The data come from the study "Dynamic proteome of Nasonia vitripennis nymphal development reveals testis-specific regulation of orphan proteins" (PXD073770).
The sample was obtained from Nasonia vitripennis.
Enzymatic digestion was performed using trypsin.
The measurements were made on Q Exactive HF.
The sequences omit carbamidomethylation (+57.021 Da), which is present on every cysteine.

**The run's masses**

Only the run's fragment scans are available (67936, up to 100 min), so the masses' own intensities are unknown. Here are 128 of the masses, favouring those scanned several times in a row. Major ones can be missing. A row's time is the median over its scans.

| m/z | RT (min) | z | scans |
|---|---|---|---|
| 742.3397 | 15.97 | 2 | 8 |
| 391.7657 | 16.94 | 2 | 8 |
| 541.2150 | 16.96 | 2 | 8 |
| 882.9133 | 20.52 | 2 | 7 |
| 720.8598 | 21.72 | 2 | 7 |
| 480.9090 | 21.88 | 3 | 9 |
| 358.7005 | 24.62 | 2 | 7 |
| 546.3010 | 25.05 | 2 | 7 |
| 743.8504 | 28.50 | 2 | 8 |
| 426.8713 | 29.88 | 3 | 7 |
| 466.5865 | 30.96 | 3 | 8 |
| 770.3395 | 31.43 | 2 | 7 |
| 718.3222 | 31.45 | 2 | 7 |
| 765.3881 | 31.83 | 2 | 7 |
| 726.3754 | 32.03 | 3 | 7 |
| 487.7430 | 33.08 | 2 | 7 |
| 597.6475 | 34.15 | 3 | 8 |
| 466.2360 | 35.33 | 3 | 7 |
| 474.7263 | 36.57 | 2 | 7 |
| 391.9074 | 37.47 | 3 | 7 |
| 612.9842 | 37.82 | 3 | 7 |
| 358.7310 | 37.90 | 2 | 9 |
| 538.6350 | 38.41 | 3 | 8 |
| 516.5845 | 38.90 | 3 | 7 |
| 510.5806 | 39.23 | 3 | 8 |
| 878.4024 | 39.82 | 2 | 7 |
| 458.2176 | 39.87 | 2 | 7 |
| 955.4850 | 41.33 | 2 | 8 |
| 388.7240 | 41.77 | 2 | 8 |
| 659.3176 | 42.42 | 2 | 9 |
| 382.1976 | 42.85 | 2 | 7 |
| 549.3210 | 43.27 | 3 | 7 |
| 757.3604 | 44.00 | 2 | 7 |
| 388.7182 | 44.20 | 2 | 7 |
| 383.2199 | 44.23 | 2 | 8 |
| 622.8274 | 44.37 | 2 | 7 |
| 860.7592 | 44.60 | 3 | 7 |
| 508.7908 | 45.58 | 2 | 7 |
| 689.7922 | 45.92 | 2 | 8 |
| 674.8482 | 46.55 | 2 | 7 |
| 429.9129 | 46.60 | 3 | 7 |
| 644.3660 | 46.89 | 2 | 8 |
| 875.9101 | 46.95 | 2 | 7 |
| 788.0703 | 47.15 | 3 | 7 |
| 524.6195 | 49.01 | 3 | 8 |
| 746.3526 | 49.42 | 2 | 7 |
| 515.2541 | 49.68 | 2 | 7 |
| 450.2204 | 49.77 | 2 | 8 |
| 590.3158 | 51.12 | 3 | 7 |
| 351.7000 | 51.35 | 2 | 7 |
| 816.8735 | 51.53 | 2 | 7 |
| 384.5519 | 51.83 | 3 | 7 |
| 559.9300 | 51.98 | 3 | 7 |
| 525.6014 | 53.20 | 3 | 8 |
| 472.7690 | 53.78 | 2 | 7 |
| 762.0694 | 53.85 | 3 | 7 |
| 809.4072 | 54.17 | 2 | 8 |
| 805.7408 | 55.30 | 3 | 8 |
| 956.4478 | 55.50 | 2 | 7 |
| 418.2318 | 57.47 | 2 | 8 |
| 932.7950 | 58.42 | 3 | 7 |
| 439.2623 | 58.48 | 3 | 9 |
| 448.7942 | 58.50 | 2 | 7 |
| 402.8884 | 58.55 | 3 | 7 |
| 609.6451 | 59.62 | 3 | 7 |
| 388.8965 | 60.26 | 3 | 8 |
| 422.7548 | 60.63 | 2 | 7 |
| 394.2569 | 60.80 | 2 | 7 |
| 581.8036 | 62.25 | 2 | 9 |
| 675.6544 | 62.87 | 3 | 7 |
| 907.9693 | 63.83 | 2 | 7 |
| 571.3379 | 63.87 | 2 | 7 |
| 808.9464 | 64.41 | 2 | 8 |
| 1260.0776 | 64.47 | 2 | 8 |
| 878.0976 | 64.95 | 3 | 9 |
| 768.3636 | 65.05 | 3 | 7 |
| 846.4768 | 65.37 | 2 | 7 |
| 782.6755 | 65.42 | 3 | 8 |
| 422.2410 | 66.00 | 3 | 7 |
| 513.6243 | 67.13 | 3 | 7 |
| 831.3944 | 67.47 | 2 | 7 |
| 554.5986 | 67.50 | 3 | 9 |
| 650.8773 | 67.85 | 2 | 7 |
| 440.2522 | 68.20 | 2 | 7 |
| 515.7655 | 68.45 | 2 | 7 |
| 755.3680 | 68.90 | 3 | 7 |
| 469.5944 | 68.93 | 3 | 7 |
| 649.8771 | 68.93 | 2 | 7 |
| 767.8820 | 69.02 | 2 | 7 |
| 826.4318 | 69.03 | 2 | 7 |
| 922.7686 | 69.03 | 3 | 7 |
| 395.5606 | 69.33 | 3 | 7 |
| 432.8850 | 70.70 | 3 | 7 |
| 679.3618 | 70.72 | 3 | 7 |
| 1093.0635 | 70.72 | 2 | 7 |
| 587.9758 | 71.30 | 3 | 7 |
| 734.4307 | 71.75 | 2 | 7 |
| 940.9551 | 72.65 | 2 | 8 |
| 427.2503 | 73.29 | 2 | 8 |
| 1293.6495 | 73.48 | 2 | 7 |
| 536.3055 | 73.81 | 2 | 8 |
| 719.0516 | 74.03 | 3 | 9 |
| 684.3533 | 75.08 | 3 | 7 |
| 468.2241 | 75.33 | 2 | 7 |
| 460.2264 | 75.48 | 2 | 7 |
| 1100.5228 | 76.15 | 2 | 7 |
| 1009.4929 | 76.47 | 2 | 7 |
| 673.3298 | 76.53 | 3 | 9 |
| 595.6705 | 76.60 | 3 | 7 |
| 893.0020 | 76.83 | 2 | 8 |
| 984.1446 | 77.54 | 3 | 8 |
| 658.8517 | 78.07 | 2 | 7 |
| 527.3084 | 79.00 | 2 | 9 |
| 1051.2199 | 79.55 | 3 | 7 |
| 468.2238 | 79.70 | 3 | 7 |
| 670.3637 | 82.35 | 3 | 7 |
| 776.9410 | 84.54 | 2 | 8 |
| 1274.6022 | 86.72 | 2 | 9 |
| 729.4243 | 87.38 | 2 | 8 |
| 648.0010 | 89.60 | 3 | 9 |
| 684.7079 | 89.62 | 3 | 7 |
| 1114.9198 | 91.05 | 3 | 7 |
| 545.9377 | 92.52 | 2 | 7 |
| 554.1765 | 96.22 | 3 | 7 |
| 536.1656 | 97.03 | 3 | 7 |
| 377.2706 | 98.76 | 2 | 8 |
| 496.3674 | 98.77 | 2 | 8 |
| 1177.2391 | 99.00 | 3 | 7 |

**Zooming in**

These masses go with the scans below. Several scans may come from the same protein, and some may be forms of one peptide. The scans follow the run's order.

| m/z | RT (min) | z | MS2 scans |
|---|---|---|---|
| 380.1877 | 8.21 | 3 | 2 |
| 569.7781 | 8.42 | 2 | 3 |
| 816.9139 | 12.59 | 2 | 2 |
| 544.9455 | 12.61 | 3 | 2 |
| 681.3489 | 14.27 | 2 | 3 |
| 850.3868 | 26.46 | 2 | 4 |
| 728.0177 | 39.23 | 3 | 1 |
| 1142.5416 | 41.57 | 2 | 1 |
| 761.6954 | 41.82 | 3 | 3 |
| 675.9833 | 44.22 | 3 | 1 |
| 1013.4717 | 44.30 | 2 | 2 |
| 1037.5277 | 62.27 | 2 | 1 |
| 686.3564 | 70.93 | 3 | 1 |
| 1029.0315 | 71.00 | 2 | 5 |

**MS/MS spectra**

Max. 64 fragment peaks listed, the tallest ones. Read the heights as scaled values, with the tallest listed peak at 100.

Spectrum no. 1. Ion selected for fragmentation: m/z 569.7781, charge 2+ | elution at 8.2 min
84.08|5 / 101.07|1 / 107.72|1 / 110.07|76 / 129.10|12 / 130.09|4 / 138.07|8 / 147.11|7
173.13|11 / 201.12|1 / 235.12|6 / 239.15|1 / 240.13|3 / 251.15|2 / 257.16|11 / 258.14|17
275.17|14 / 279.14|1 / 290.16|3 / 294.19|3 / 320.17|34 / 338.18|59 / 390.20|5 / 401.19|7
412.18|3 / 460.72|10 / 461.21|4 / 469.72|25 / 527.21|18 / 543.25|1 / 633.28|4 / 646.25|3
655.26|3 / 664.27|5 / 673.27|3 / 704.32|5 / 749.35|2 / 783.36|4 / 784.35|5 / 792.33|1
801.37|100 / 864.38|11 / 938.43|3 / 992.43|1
Ion assignments: 147.11 y1 +K; 275.17 y2 +Q; 390.20 y3 +D; 633.28 y5 +NE; 704.32 y6 +A; 801.37 y7 +P; 401.19 y7++; 938.43 y8 +H; 469.72 y8++; 201.12 b2 +SL; 338.18 b3 +H; 749.35 b7; 864.38 b8 +D; 992.43 b9 +Q; 129.10 y1-H2O; 130.09 y1-NH3; 257.16 y2-H2O; 258.14 y2-NH3; 783.36 y7-H2O; 784.35 y7-NH3; 460.72 y8-H2O++; 461.21 y8-NH3++; 320.17 b3-H2O; 173.13 a2; 235.12 int HP; 251.15 int LH; 412.18 int PANE; 527.21 int PANED; 84.08 Imm-K-NH3; 101.07 Imm-Q; 110.07 Imm-H
Assignment: SLHPANEDQK (very strong)
Source protein: Heat shock protein 60 (100114031, A0A7M7G1E7)

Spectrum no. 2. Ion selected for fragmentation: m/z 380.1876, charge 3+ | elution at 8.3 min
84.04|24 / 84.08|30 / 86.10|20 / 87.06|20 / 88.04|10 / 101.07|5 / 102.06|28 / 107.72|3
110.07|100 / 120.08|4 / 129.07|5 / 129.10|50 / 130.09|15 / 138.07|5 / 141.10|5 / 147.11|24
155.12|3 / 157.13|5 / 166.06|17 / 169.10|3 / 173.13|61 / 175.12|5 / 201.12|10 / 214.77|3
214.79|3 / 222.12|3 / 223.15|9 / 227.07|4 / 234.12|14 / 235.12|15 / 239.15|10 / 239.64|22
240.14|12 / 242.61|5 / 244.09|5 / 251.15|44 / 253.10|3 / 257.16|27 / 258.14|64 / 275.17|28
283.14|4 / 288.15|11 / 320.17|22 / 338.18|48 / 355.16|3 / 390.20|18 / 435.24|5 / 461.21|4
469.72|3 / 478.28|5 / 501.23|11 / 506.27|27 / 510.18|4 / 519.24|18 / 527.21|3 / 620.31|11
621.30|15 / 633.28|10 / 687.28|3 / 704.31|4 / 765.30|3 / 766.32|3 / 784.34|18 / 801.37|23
Same neutral mass as scan 1, in a different charge state and at about the same time. The peaks in common include that scan's b3, y1, y2, y3, y5, y6, y7 and y8++.
Ion assignments: 147.11 y1 +K; 275.17 y2 +Q; 390.20 y3 +D; 519.24 y4 +E; 633.28 y5 +N; 704.31 y6 +A; 801.37 y7 +P; 469.72 y8++ +H; 201.12 b2 +SL; 338.18 b3 +H; 435.24 b4 +P; 506.27 b5 +A; 620.31 b6 +N; 129.10 y1-H2O; 130.09 y1-NH3; 257.16 y2-H2O; 258.14 y2-NH3; 501.23 y4-H2O; 784.34 y7-NH3; 461.21 y8-NH3++; 320.17 b3-H2O; 173.13 a2; 478.28 a5; 141.10 int PA-CO; 169.10 int PA; 223.15 int LH-CO; 235.12 int HP; 244.09 int NE; 251.15 int LH; 283.14 int PAN; 527.21 int PANED; 84.04 Imm-E-H2O; 84.08 Imm-K-NH3; 86.10 Imm-L/I; 87.06 Imm-N; 88.04 Imm-D; 101.07 Imm-Q; 102.06 Imm-E; 110.07 Imm-H
Assignment: SLHPANEDQK (very strong)
Source protein: Heat shock protein 60 (100114031, A0A7M7G1E7)

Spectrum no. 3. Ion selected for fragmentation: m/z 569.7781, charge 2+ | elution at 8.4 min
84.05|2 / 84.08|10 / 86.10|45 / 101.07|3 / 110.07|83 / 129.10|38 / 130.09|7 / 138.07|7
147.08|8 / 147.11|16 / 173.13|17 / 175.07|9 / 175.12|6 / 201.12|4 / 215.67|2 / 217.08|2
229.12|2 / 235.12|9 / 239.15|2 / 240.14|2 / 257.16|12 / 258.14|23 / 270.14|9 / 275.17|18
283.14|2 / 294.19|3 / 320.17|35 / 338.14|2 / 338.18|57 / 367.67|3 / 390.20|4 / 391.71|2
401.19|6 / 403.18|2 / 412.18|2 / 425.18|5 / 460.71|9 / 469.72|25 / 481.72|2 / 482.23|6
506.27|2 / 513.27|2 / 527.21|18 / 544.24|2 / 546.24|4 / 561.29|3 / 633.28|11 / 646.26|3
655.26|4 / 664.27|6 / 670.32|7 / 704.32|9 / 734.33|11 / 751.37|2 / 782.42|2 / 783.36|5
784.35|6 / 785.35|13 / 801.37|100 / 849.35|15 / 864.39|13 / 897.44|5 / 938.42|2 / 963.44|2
The same precursor as scan 1 and at about the same time. The peaks in common include scan 1's y1, y2, y3, y5, y6, y7, y7++ and y8++.
Ion assignments: 147.11 y1 +K; 275.17 y2 +Q; 390.20 y3 +D; 633.28 y5 +NE; 704.32 y6 +A; 801.37 y7 +P; 401.19 y7++; 469.72 y8++ +H; 201.12 b2 +SL; 338.18 b3 +H; 506.27 b5 +PA; 864.39 b8 +NED; 129.10 y1-H2O; 130.09 y1-NH3; 257.16 y2-H2O; 258.14 y2-NH3; 783.36 y7-H2O; 784.35 y7-NH3; 460.71 y8-H2O++; 320.17 b3-H2O; 173.13 a2; 235.12 int HP; 283.14 int PAN; 412.18 int PANE; 527.21 int PANED; 655.26 int PANEDQ; 84.05 Imm-E-H2O; 84.08 Imm-K-NH3; 86.10 Imm-L/I; 101.07 Imm-Q; 110.07 Imm-H
Assignment: SLHPANEDQK (very strong)
Source protein: Heat shock protein 60 (100114031, A0A7M7G1E7)

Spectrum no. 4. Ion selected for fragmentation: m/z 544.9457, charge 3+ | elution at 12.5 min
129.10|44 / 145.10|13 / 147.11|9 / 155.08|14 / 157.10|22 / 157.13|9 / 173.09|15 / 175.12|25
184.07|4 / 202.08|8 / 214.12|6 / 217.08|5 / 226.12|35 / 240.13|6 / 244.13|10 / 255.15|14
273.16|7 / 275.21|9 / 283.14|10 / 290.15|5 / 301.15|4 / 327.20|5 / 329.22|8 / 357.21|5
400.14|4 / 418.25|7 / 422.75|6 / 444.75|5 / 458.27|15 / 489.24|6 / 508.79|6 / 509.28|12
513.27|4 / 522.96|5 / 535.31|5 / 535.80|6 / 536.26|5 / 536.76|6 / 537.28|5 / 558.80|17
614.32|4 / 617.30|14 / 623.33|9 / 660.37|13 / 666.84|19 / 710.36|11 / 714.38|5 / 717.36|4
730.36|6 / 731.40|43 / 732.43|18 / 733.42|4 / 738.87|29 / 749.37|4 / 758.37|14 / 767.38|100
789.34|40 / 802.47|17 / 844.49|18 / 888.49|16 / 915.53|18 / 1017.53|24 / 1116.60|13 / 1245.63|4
Ion assignments: 175.12 y1 +R; 290.15 y2 +D; 418.25 y3 +K; 888.49 y7; 444.75 y7++; 1017.53 y8 +E; 509.28 y8++; 1116.60 y9 +V; 558.80 y9++; 1245.63 y10 +E; 623.33 y10++; 666.84 y11++ +S; 710.36 y12++ +S; 738.87 y13++ +G; 767.38 y14++ +G; 157.10 b2 +VG; 214.12 b3 +G; 301.15 b4 +S; 614.32 y10-H2O++; 730.36 y13-NH3++; 758.37 y14-H2O++; 283.14 b4-H2O; 129.10 a2; 273.16 a4; 184.07 int GGS-H2O; 202.08 int GGS; 217.08 int SE
Assignment: VGGSSEVEVNEKKDR (very strong)
Source protein: Heat shock protein 60 (100114031, A0A7M7G1E7)
Another precursor seems to contribute: ATAIANAAEKK, 2+, precursor 544.31. Ions: 147.11 y1; 173.09 b2; 244.13 b3; 275.21 y2; 357.21 b4; 660.37 y6; 731.40 y7; 844.49 y8; 915.53 y9

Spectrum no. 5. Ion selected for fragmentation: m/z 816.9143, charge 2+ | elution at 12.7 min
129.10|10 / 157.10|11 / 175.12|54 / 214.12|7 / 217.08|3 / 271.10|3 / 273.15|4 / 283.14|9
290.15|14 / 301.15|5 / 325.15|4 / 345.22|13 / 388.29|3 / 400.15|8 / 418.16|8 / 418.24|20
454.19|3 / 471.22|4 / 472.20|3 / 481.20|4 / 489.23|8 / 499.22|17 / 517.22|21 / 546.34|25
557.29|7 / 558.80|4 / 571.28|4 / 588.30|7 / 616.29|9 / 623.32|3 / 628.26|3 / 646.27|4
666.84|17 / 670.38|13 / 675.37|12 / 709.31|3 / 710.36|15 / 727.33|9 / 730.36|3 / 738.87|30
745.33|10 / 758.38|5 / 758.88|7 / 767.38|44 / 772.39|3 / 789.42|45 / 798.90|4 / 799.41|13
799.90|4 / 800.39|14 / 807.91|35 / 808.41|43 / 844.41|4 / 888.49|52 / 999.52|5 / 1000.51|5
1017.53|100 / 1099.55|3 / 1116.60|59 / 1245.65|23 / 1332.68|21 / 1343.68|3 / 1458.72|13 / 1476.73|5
Same neutral mass as scan 4, at another charge and at about the same time. Shared peaks include scan 4's y9, y9++, y10, y10++, y11++, y12++, y13++ and y14++.
Ion assignments: 175.12 y1 +R; 290.15 y2 +D; 418.24 y3 +K; 546.34 y4 +K; 675.37 y5 +E; 789.42 y6 +N; 888.49 y7 +V; 1017.53 y8 +E; 1116.60 y9 +V; 558.80 y9++; 1245.65 y10 +E; 623.32 y10++; 1332.68 y11 +S; 666.84 y11++; 710.36 y12++ +S; 1476.73 y13 +G; 738.87 y13++; 767.38 y14++ +G; 157.10 b2 +VG; 214.12 b3 +G; 301.15 b4 +S; 517.22 b6 +SE; 616.29 b7 +V; 745.33 b8 +E; 844.41 b9 +V; 1343.68 b13; 1458.72 b14 +D; 772.39 y6-NH3; 999.52 y8-H2O; 1000.51 y8-NH3; 730.36 y13-NH3++; 758.38 y14-H2O++; 283.14 b4-H2O; 499.22 b6-H2O; 727.33 b8-H2O; 129.10 a2; 273.15 a4; 489.23 a6; 588.30 a7; 807.91 p-H2O++; 808.41 p-NH3++; 217.08 int SE; 472.20 int EVNE; 758.88 y14-H2O++ 13C
Assignment: VGGSSEVEVNEKKDR (very strong)
Source protein: Heat shock protein 60 (100114031, A0A7M7G1E7)

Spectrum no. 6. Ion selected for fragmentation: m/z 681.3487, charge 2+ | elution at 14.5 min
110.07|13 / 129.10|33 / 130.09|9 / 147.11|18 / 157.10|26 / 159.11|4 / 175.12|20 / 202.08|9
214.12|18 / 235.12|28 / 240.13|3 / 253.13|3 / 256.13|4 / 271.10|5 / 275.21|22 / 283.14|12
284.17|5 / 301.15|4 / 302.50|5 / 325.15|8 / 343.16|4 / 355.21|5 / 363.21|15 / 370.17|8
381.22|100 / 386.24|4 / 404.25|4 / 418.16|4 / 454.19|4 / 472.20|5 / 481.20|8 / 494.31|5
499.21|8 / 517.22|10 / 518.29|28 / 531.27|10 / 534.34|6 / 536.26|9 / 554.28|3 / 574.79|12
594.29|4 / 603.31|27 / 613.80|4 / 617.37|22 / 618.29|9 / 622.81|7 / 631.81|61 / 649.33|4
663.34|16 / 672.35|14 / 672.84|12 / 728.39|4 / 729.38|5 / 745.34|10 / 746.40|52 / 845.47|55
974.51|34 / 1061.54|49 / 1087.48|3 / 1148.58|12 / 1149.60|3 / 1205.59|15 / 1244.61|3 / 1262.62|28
Relative to scan 5, this peptide measures about 271.13 Da lighter. The peaks in common include that scan's b2, b3, b4, b6 and b8. Shifted by that mass: that scan's y3 to 147.11 (y1 here), y4 to 275.21 (y2 here), y5 to 404.25 (y3 here), y6 to 518.29 (y4 here), y7 to 617.37 (y5 here).
Ion assignments: 147.11 y1 +K; 275.21 y2 +K; 404.25 y3 +E; 518.29 y4 +N; 617.37 y5 +V; 746.40 y6 +E; 845.47 y7 +V; 974.51 y8 +E; 1061.54 y9 +S; 531.27 y9++; 1148.58 y10 +S; 574.79 y10++; 1205.59 y11 +G; 603.31 y11++; 1262.62 y12 +G; 631.81 y12++; 157.10 b2 +VG; 214.12 b3 +G; 301.15 b4 +S; 517.22 b6 +SE; 745.34 b8 +VE; 1087.48 b11 +VNE; 130.09 y1-NH3; 386.24 y3-H2O; 728.39 y6-H2O; 729.38 y6-NH3; 594.29 y11-H2O++; 1244.61 y12-H2O; 622.81 y12-H2O++; 283.14 b4-H2O; 370.17 b5-H2O; 499.21 b6-H2O; 129.10 a2; 672.84 p-NH3++; 202.08 int GGS; 325.15 int EVN-H2O; 343.16 int EVN; 472.20 int EVNE
Assignment: VGGSSEVEVNEKK (very strong)
Source protein: Heat shock protein 60 (100114031, A0A7M7G1E7)

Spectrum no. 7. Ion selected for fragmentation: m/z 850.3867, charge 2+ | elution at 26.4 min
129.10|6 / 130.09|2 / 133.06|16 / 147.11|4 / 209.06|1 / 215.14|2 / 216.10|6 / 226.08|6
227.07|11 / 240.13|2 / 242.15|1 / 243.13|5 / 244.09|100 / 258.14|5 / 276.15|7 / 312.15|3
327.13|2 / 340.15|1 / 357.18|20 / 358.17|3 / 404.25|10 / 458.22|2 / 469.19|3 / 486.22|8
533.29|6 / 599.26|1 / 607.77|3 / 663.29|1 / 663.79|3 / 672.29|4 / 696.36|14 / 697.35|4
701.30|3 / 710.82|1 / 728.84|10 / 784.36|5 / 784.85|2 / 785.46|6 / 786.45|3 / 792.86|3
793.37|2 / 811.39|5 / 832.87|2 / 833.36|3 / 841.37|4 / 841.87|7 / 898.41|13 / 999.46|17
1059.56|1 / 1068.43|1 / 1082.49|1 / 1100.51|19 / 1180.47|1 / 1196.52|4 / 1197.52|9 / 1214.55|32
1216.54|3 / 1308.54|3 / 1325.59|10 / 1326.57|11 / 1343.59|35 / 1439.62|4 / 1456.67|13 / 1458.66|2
Ion assignments: 147.11 y1 +K; 276.15 y2 +E; 404.25 y3 +K; 533.29 y4 +E; 696.36 y5 +Y; 811.39 y6 +D; 898.41 y7 +S; 999.46 y8 +T; 1100.51 y9 +T; 1214.55 y10 +N; 1343.59 y11 +E; 672.29 y11++; 1456.67 y12 +I; 728.84 y12++; 244.09 b2 +DQ; 357.18 b3 +I; 486.22 b4 +E; 129.10 y1-H2O; 130.09 y1-NH3; 258.14 y2-H2O; 793.37 y6-H2O; 1082.49 y9-H2O; 1197.52 y10-NH3; 599.26 y10-NH3++; 1325.59 y11-H2O; 1326.57 y11-NH3; 663.29 y11-H2O++; 663.79 y11-NH3++; 226.08 b2-H2O; 227.07 b2-NH3; 340.15 b3-NH3; 469.19 b4-NH3; 216.10 a2; 458.22 a4; 841.37 p-H2O++; 841.87 p-NH3++; 215.14 int IE-CO; 242.15 int QI; 243.13 int IE
Assignment: DQIENTTSDYEKEK (very strong)
Source protein: Heat shock protein 60 (100114031, A0A7M7G1E7)

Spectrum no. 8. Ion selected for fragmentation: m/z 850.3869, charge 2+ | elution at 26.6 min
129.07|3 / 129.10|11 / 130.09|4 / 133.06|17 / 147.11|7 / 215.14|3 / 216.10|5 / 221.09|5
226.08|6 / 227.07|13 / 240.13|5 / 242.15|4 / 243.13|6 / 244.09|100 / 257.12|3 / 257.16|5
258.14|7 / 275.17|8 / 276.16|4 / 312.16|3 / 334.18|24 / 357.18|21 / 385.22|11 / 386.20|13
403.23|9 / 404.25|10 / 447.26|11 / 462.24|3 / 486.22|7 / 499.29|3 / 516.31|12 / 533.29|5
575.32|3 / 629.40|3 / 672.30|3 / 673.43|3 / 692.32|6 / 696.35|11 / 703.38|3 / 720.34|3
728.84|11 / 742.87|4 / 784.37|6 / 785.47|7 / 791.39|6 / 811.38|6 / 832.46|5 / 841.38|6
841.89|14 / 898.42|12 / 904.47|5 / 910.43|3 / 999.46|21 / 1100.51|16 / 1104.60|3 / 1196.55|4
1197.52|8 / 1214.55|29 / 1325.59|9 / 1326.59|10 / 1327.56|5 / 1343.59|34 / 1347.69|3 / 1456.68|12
The same precursor as scan 7 and at about the same time. Recurring here: that scan's y7, y8, y9, y10, y11, y11++, y12 and y12++.
Ion assignments: 147.11 y1 +K; 276.16 y2 +E; 404.25 y3 +K; 533.29 y4 +E; 696.35 y5 +Y; 811.38 y6 +D; 898.42 y7 +S; 999.46 y8 +T; 1100.51 y9 +T; 1214.55 y10 +N; 1343.59 y11 +E; 672.30 y11++; 1456.68 y12 +I; 728.84 y12++; 244.09 b2 +DQ; 357.18 b3 +I; 486.22 b4 +E; 129.10 y1-H2O; 130.09 y1-NH3; 258.14 y2-H2O; 1197.52 y10-NH3; 1325.59 y11-H2O; 784.37 y13-NH3++; 226.08 b2-H2O; 227.07 b2-NH3; 216.10 a2; 841.38 p-H2O++; 215.14 int IE-CO; 242.15 int QI; 243.13 int IE; 1326.59 y11-H2O 13C
Assignment: DQIENTTSDYEKEK (very strong)
Source protein: Heat shock protein 60 (100114031, A0A7M7G1E7)

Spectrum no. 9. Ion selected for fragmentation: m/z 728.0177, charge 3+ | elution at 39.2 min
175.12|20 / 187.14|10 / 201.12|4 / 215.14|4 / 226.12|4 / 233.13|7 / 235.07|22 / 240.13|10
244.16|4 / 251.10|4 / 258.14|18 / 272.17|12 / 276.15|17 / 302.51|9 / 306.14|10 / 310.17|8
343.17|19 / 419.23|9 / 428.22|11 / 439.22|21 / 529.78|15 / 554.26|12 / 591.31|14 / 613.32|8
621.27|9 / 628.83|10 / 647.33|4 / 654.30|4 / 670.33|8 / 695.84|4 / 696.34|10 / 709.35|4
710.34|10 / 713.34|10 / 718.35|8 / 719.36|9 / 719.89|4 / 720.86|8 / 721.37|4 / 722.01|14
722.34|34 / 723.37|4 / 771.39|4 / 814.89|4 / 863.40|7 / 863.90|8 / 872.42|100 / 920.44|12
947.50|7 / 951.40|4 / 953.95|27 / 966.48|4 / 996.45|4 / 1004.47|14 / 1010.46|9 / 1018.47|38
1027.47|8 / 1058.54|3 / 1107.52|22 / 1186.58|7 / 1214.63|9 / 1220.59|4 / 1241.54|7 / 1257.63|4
Ion assignments: 276.15 y2 +EK; 439.22 y3 +Y; 920.44 y15++; 343.17 b3 +RAD; 428.22 b7++; 613.32 b10++ +QIE; 670.33 b11++ +N; 720.86 b12++ +T; 771.39 b13++ +T; 814.89 b14++ +S; 872.42 b15++ +D; 953.95 b16++ +Y; 1018.47 b17++ +E; 258.14 y2-H2O; 1004.47 y17-H2O++; 966.48 b8-NH3; 863.40 b15-H2O++; 863.90 b15-NH3++; 722.01 p-H2O+++; 722.34 p-NH3+++
Assignment: RADQLRDQIENTTSDYEK (very strong)
Source protein: Heat shock protein 60 (100114031, A0A7M7G1E7)

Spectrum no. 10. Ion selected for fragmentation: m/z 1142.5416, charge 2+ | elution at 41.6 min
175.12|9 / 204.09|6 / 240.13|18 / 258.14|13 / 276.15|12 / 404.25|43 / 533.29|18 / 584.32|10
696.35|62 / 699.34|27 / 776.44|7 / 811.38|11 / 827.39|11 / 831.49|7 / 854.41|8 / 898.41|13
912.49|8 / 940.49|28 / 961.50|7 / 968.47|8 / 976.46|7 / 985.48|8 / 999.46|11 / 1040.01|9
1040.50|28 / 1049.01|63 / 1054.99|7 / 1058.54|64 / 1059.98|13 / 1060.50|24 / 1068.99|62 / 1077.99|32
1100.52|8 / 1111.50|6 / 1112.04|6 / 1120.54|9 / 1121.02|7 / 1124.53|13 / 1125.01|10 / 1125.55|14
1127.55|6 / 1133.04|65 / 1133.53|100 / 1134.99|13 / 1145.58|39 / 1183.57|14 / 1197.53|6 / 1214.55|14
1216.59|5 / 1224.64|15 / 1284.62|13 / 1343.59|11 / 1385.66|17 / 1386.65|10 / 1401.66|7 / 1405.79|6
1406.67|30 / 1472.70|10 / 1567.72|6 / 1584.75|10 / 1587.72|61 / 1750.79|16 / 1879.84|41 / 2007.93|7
Ion assignments: 276.15 y2 +EK; 404.25 y3 +K; 533.29 y4 +E; 696.35 y5 +Y; 811.38 y6 +D; 898.41 y7 +S; 999.46 y8 +T; 1100.52 y9 +T; 1214.55 y10 +N; 1343.59 y11 +E; 1584.75 y13 +QI; 1049.01 y17++; 584.32 b5; 699.34 b6 +D; 827.39 b7 +Q; 940.49 b8 +I; 1183.57 b10 +EN; 1284.62 b11 +T; 1385.66 b12 +T; 1472.70 b13 +S; 1587.72 b14 +D; 1750.79 b15 +Y; 1879.84 b16 +E; 2007.93 b17 +K; 1068.99 b18++ +E; 258.14 y2-H2O; 1197.53 y10-NH3; 1567.72 y13-NH3; 976.46 y16-NH3++; 1040.01 y17-H2O++; 1040.50 y17-NH3++; 1059.98 b18-H2O++; 912.49 a8; 1133.04 p-H2O++; 1133.53 p-NH3++
Assignment: ADQLRDQIENTTSDYEKEK as its M+1 isotope (very strong)
Source protein: Heat shock protein 60 (100114031, A0A7M7G1E7)

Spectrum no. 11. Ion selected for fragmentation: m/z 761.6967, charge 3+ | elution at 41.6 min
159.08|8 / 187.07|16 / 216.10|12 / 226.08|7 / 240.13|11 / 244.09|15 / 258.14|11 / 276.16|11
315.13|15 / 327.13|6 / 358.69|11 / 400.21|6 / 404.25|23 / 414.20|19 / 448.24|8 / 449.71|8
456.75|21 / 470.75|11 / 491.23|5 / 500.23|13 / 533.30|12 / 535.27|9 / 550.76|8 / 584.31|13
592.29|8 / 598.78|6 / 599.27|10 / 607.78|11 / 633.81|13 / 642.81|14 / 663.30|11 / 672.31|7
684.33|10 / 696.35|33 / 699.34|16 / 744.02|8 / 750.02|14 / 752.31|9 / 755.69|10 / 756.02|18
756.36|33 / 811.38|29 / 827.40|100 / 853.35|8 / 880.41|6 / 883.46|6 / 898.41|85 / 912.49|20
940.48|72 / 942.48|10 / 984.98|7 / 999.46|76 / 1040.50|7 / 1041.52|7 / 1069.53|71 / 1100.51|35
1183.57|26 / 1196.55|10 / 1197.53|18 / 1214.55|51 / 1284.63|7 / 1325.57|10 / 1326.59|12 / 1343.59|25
Against scan 8, this peptide measures about 583.31 Da heavier. The peaks in common include that scan's y5, y6, y7, y8, y9, y10, y11 and y11++. Moved by the same mass: that scan's b2 to 827.40 (b7 here), b3 to 940.48 (b8 here), b4 to 1069.53 (b9 here).
Ion assignments: 276.16 y2 +EK; 404.25 y3 +K; 533.30 y4 +E; 696.35 y5 +Y; 811.38 y6 +D; 898.41 y7 +S; 449.71 y7++; 999.46 y8 +T; 500.23 y8++; 1100.51 y9 +T; 550.76 y9++; 1214.55 y10 +N; 607.78 y10++; 1343.59 y11 +E; 672.31 y11++; 984.98 y16++; 187.07 b2 +AD; 315.13 b3 +Q; 584.31 b5 +LR; 699.34 b6 +D; 827.40 b7 +Q; 414.20 b7++; 940.48 b8 +I; 470.75 b8++; 1069.53 b9 +E; 535.27 b9++; 1183.57 b10 +N; 592.29 b10++; 1284.63 b11 +T; 642.81 b11++; 258.14 y2-H2O; 880.41 y7-H2O; 491.23 y8-H2O++; 1196.55 y10-H2O; 1197.53 y10-NH3; 598.78 y10-H2O++; 663.30 y11-H2O++; 1040.50 y17-NH3++; 633.81 b11-H2O++; 684.33 b12-H2O++; 159.08 a2; 912.49 a8; 755.69 p-H2O+++; 756.02 p-NH3+++; 216.10 int NT; 244.09 int DQ; 756.36 p-NH3+++ 13C
Assignment: ADQLRDQIENTTSDYEKEK (very strong)
Source protein: Heat shock protein 60 (100114031, A0A7M7G1E7)

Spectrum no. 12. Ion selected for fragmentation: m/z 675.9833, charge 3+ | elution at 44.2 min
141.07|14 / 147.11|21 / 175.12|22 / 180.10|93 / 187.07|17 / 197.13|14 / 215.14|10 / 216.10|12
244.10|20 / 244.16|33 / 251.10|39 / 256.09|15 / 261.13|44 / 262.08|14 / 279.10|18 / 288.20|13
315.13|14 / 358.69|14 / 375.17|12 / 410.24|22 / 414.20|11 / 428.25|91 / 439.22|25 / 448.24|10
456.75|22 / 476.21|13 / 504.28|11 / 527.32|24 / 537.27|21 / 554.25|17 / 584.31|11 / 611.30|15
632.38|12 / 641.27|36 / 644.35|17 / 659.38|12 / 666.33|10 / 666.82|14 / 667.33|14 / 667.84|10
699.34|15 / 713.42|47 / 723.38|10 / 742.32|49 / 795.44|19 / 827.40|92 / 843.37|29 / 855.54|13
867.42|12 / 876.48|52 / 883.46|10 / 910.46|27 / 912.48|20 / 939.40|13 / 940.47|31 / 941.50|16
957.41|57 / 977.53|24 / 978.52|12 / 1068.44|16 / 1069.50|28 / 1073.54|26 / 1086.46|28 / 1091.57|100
Against scan 11, this peptide measures about 257.14 Da lighter. The peaks in common include scan 11's b2, b3, b5, b6, b7 and b7++. Moved by the same mass: scan 11's y3 to 147.11 (y1 here), y5 to 439.22 (y3 here), y6 to 554.25 (y4 here), y8 to 742.32 (y6 here), y9 to 843.37 (y7 here).
Ion assignments: 147.11 y1 +K; 439.22 y3 +YE; 554.25 y4 +D; 742.32 y6 +TS; 843.37 y7 +T; 957.41 y8 +N; 1086.46 y9 +E; 187.07 b2 +AD; 315.13 b3 +Q; 584.31 b5 +LR; 699.34 b6 +D; 827.40 b7 +Q; 414.20 b7++; 939.40 y8-H2O; 1068.44 y9-H2O
Assignment: ADQLRDQIENTTSDYEK (very strong)
Source protein: Heat shock protein 60 (100114031, A0A7M7G1E7)
Another precursor seems to contribute: IM[+15.9949]NTYSVVPSPK, 2+, precursor 676.35. Ions: 244.16 y2; 261.13 b2; 375.17 b3; 428.25 y4; 476.21 b4; 527.32 y5; 713.42 y7; 876.48 y8; 977.53 y9; 1091.57 y10

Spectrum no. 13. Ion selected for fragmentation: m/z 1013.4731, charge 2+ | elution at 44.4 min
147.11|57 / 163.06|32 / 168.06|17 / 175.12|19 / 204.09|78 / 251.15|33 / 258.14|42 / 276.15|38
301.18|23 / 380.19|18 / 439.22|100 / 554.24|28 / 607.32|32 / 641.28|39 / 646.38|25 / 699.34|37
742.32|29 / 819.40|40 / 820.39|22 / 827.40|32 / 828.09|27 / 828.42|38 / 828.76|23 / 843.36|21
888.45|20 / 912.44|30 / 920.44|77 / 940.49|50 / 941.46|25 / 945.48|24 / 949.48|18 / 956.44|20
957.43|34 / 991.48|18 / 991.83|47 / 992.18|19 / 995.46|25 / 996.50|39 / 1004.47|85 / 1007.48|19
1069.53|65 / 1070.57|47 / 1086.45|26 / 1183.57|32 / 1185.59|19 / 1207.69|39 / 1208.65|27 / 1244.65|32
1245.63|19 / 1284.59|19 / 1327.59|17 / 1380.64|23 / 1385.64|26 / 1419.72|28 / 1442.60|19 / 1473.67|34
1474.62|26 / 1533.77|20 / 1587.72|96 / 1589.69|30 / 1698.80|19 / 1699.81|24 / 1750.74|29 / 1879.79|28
Same neutral mass as scan 12, in a different charge state and at about the same time. Recurring here: that scan's b7, y1, y3, y4, y6, y7, y8 and y9.
Ion assignments: 147.11 y1 +K; 276.15 y2 +E; 439.22 y3 +Y; 554.24 y4 +D; 641.28 y5 +S; 742.32 y6 +T; 843.36 y7 +T; 957.43 y8 +N; 1086.45 y9 +E; 1327.59 y11 +QI; 920.44 y15++; 699.34 b6; 827.40 b7 +Q; 940.49 b8 +I; 1069.53 b9 +E; 1183.57 b10 +N; 1385.64 b12 +TT; 1587.72 b14 +SD; 258.14 y2-H2O; 1004.47 p-H2O++
Assignment: ADQLRDQIENTTSDYEK (very strong)
Source protein: Heat shock protein 60 (100114031, A0A7M7G1E7)

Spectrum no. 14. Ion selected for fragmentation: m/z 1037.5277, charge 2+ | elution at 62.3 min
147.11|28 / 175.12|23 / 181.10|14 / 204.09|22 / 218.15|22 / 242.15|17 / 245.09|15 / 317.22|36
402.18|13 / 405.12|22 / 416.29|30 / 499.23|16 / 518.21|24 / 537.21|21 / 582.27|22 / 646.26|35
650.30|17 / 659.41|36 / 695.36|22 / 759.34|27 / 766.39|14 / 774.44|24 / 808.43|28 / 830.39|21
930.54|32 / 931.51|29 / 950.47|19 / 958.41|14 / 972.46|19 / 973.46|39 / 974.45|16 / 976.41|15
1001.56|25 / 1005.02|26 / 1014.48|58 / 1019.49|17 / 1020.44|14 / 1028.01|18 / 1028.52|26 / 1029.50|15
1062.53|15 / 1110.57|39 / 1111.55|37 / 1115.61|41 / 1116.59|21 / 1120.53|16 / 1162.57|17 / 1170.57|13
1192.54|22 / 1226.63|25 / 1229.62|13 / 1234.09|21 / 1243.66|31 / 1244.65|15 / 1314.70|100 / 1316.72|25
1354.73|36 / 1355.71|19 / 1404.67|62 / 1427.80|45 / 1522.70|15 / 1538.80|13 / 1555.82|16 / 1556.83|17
Ion assignments: 147.11 y1 +K; 218.15 y2 +A; 317.22 y3 +V; 416.29 y4 +V; 659.41 y7 +GSV; 774.44 y8 +D; 930.54 y10 +GV; 1001.56 y11 +A; 1115.61 y12 +N; 1243.66 y13 +Q; 1314.70 y14 +A; 1427.80 y15 +I; 1555.82 y16 +Q; 245.09 b2 +M[+15.9949]P; 405.12 b3 +C; 518.21 b4 +L; 646.26 b5 +Q; 759.34 b6 +I; 830.39 b7 +A; 1226.63 y13-NH3; 1538.80 y16-NH3; 181.10 b2-CH4SO; 766.39 b7-CH4SO; 1005.02 p-CH4SO++; 1028.01 p-H2O++; 1028.52 p-NH3++; 242.15 int LQ; 402.18 int CLQ; 499.23 int PCLQ; 1556.83 y16 13C
Assignment: M[+15.9949]PCLQIAQNAGVDGSVVVAK as its M+1 isotope (strong)
Source protein: Heat shock protein 60 (100114031, A0A7M7G1E7)

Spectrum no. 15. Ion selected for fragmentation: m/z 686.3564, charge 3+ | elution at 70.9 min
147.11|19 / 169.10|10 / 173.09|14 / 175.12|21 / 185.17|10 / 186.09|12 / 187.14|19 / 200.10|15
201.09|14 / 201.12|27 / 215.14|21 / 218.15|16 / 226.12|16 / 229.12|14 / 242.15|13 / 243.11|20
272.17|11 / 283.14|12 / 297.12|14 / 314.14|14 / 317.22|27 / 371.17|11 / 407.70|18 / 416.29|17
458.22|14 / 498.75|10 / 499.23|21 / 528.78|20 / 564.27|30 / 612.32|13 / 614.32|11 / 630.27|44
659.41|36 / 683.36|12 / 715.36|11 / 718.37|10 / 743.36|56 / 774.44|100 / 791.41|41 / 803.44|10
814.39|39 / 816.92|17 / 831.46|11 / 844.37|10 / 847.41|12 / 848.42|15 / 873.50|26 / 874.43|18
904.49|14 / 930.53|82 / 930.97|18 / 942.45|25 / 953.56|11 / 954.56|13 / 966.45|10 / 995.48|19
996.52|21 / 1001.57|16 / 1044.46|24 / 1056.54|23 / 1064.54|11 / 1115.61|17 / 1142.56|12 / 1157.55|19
Ion assignments: 147.11 y1 +K; 218.15 y2 +A; 317.22 y3 +V; 416.29 y4 +V; 659.41 y7 +GSV; 774.44 y8 +D; 873.50 y9 +V; 930.53 y10 +G; 1001.57 y11 +A; 1115.61 y12 +N; 630.27 b5; 743.36 b6 +I; 814.39 b7 +A; 942.45 b8 +Q; 201.12 y2-NH3; 715.36 a6; 186.09 int NA; 200.10 int AQ; 242.15 int LQ; 243.11 int QN; 499.23 int PCLQ; 612.32 int PCLQI; 683.36 int PCLQIA
Assignment: MPCLQIAQNAGVDGSVVVAK (very strong)
Source protein: Heat shock protein 60 (100114031, A0A7M7G1E7)

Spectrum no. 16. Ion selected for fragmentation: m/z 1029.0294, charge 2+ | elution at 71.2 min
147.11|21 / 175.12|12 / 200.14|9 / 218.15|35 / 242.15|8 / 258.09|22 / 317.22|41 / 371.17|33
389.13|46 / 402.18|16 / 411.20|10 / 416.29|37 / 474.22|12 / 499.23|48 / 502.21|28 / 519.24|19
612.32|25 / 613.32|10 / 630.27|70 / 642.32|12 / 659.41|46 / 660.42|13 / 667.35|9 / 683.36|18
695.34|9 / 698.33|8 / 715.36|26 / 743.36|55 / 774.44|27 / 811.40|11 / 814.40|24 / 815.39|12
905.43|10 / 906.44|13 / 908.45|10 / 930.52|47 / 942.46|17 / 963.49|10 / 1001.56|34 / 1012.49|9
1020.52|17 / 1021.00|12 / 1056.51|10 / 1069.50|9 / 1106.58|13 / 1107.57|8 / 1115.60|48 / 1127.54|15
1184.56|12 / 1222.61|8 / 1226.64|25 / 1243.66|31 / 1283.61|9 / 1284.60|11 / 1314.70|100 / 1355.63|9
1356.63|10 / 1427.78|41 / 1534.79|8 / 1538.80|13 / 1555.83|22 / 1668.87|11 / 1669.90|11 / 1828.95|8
The same neutral mass as scan 15, in a different charge state and at about the same time. The peaks in common include scan 15's y2, y3, y4, y7, y8, y10, y11 and y12.
Ion assignments: 147.11 y1 +K; 218.15 y2 +A; 317.22 y3 +V; 416.29 y4 +V; 659.41 y7 +GSV; 774.44 y8 +D; 930.52 y10 +GV; 1001.56 y11 +A; 1115.60 y12 +N; 1243.66 y13 +Q; 1314.70 y14 +A; 1427.78 y15 +I; 1555.83 y16 +Q; 1828.95 y18 +CL; 389.13 b3 +MPC; 502.21 b4 +L; 630.27 b5 +Q; 743.36 b6 +I; 814.40 b7 +A; 942.46 b8 +Q; 1127.54 b10 +NA; 1184.56 b11 +G; 1283.61 b12 +V; 200.14 y2-H2O; 1226.64 y13-NH3; 474.22 a4; 715.36 a6; 1020.52 p-NH3++; 242.15 int LQ; 258.09 int PC; 371.17 int PCL; 402.18 int CLQ; 499.23 int PCLQ; 683.36 int PCLQIA
Assignment: MPCLQIAQNAGVDGSVVVAK (very strong)
Source protein: Heat shock protein 60 (100114031, A0A7M7G1E7)

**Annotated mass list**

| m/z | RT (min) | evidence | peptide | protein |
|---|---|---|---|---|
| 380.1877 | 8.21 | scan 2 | SLHPANEDQK | Heat shock protein 60 (A0A7M7G1E7) |
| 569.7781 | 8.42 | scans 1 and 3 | SLHPANEDQK | Heat shock protein 60 (A0A7M7G1E7) |
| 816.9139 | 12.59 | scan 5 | VGGSSEVEVNEKKDR | Heat shock protein 60 (A0A7M7G1E7) |
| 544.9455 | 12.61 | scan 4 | VGGSSEVEVNEKKDR | Heat shock protein 60 (A0A7M7G1E7) |
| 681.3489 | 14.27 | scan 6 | VGGSSEVEVNEKK | Heat shock protein 60 (A0A7M7G1E7) |
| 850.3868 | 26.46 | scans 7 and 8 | DQIENTTSDYEKEK | Heat shock protein 60 (A0A7M7G1E7) |
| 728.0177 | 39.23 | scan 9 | RADQLRDQIENTTSDYEK | Heat shock protein 60 (A0A7M7G1E7) |
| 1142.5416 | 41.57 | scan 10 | ADQLRDQIENTTSDYEKEK as its M+1 isotope | Heat shock protein 60 (A0A7M7G1E7) |
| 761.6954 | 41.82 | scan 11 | ADQLRDQIENTTSDYEKEK | Heat shock protein 60 (A0A7M7G1E7) |
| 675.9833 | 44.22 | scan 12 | ADQLRDQIENTTSDYEK | Heat shock protein 60 (A0A7M7G1E7) |
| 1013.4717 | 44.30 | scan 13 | ADQLRDQIENTTSDYEK | Heat shock protein 60 (A0A7M7G1E7) |
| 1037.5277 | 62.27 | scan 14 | M[+15.9949]PCLQIAQNAGVDGSVVVAK as its M+1 isotope | Heat shock protein 60 (A0A7M7G1E7) |
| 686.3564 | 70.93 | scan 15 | MPCLQIAQNAGVDGSVVVAK | Heat shock protein 60 (A0A7M7G1E7) |
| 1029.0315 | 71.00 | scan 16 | MPCLQIAQNAGVDGSVVVAK | Heat shock protein 60 (A0A7M7G1E7) |

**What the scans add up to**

- Scans 1, 2, 3, 4, 5, 6, 7, 8, 9, 10, 11, 12, 13, 14, 15 and 16: 8 peptides of Heat shock protein 60 (100114031, A0A7M7G1E7). These scans cover residues 367-386, 403-417, 450-459 and 471-490 of its 572 residues.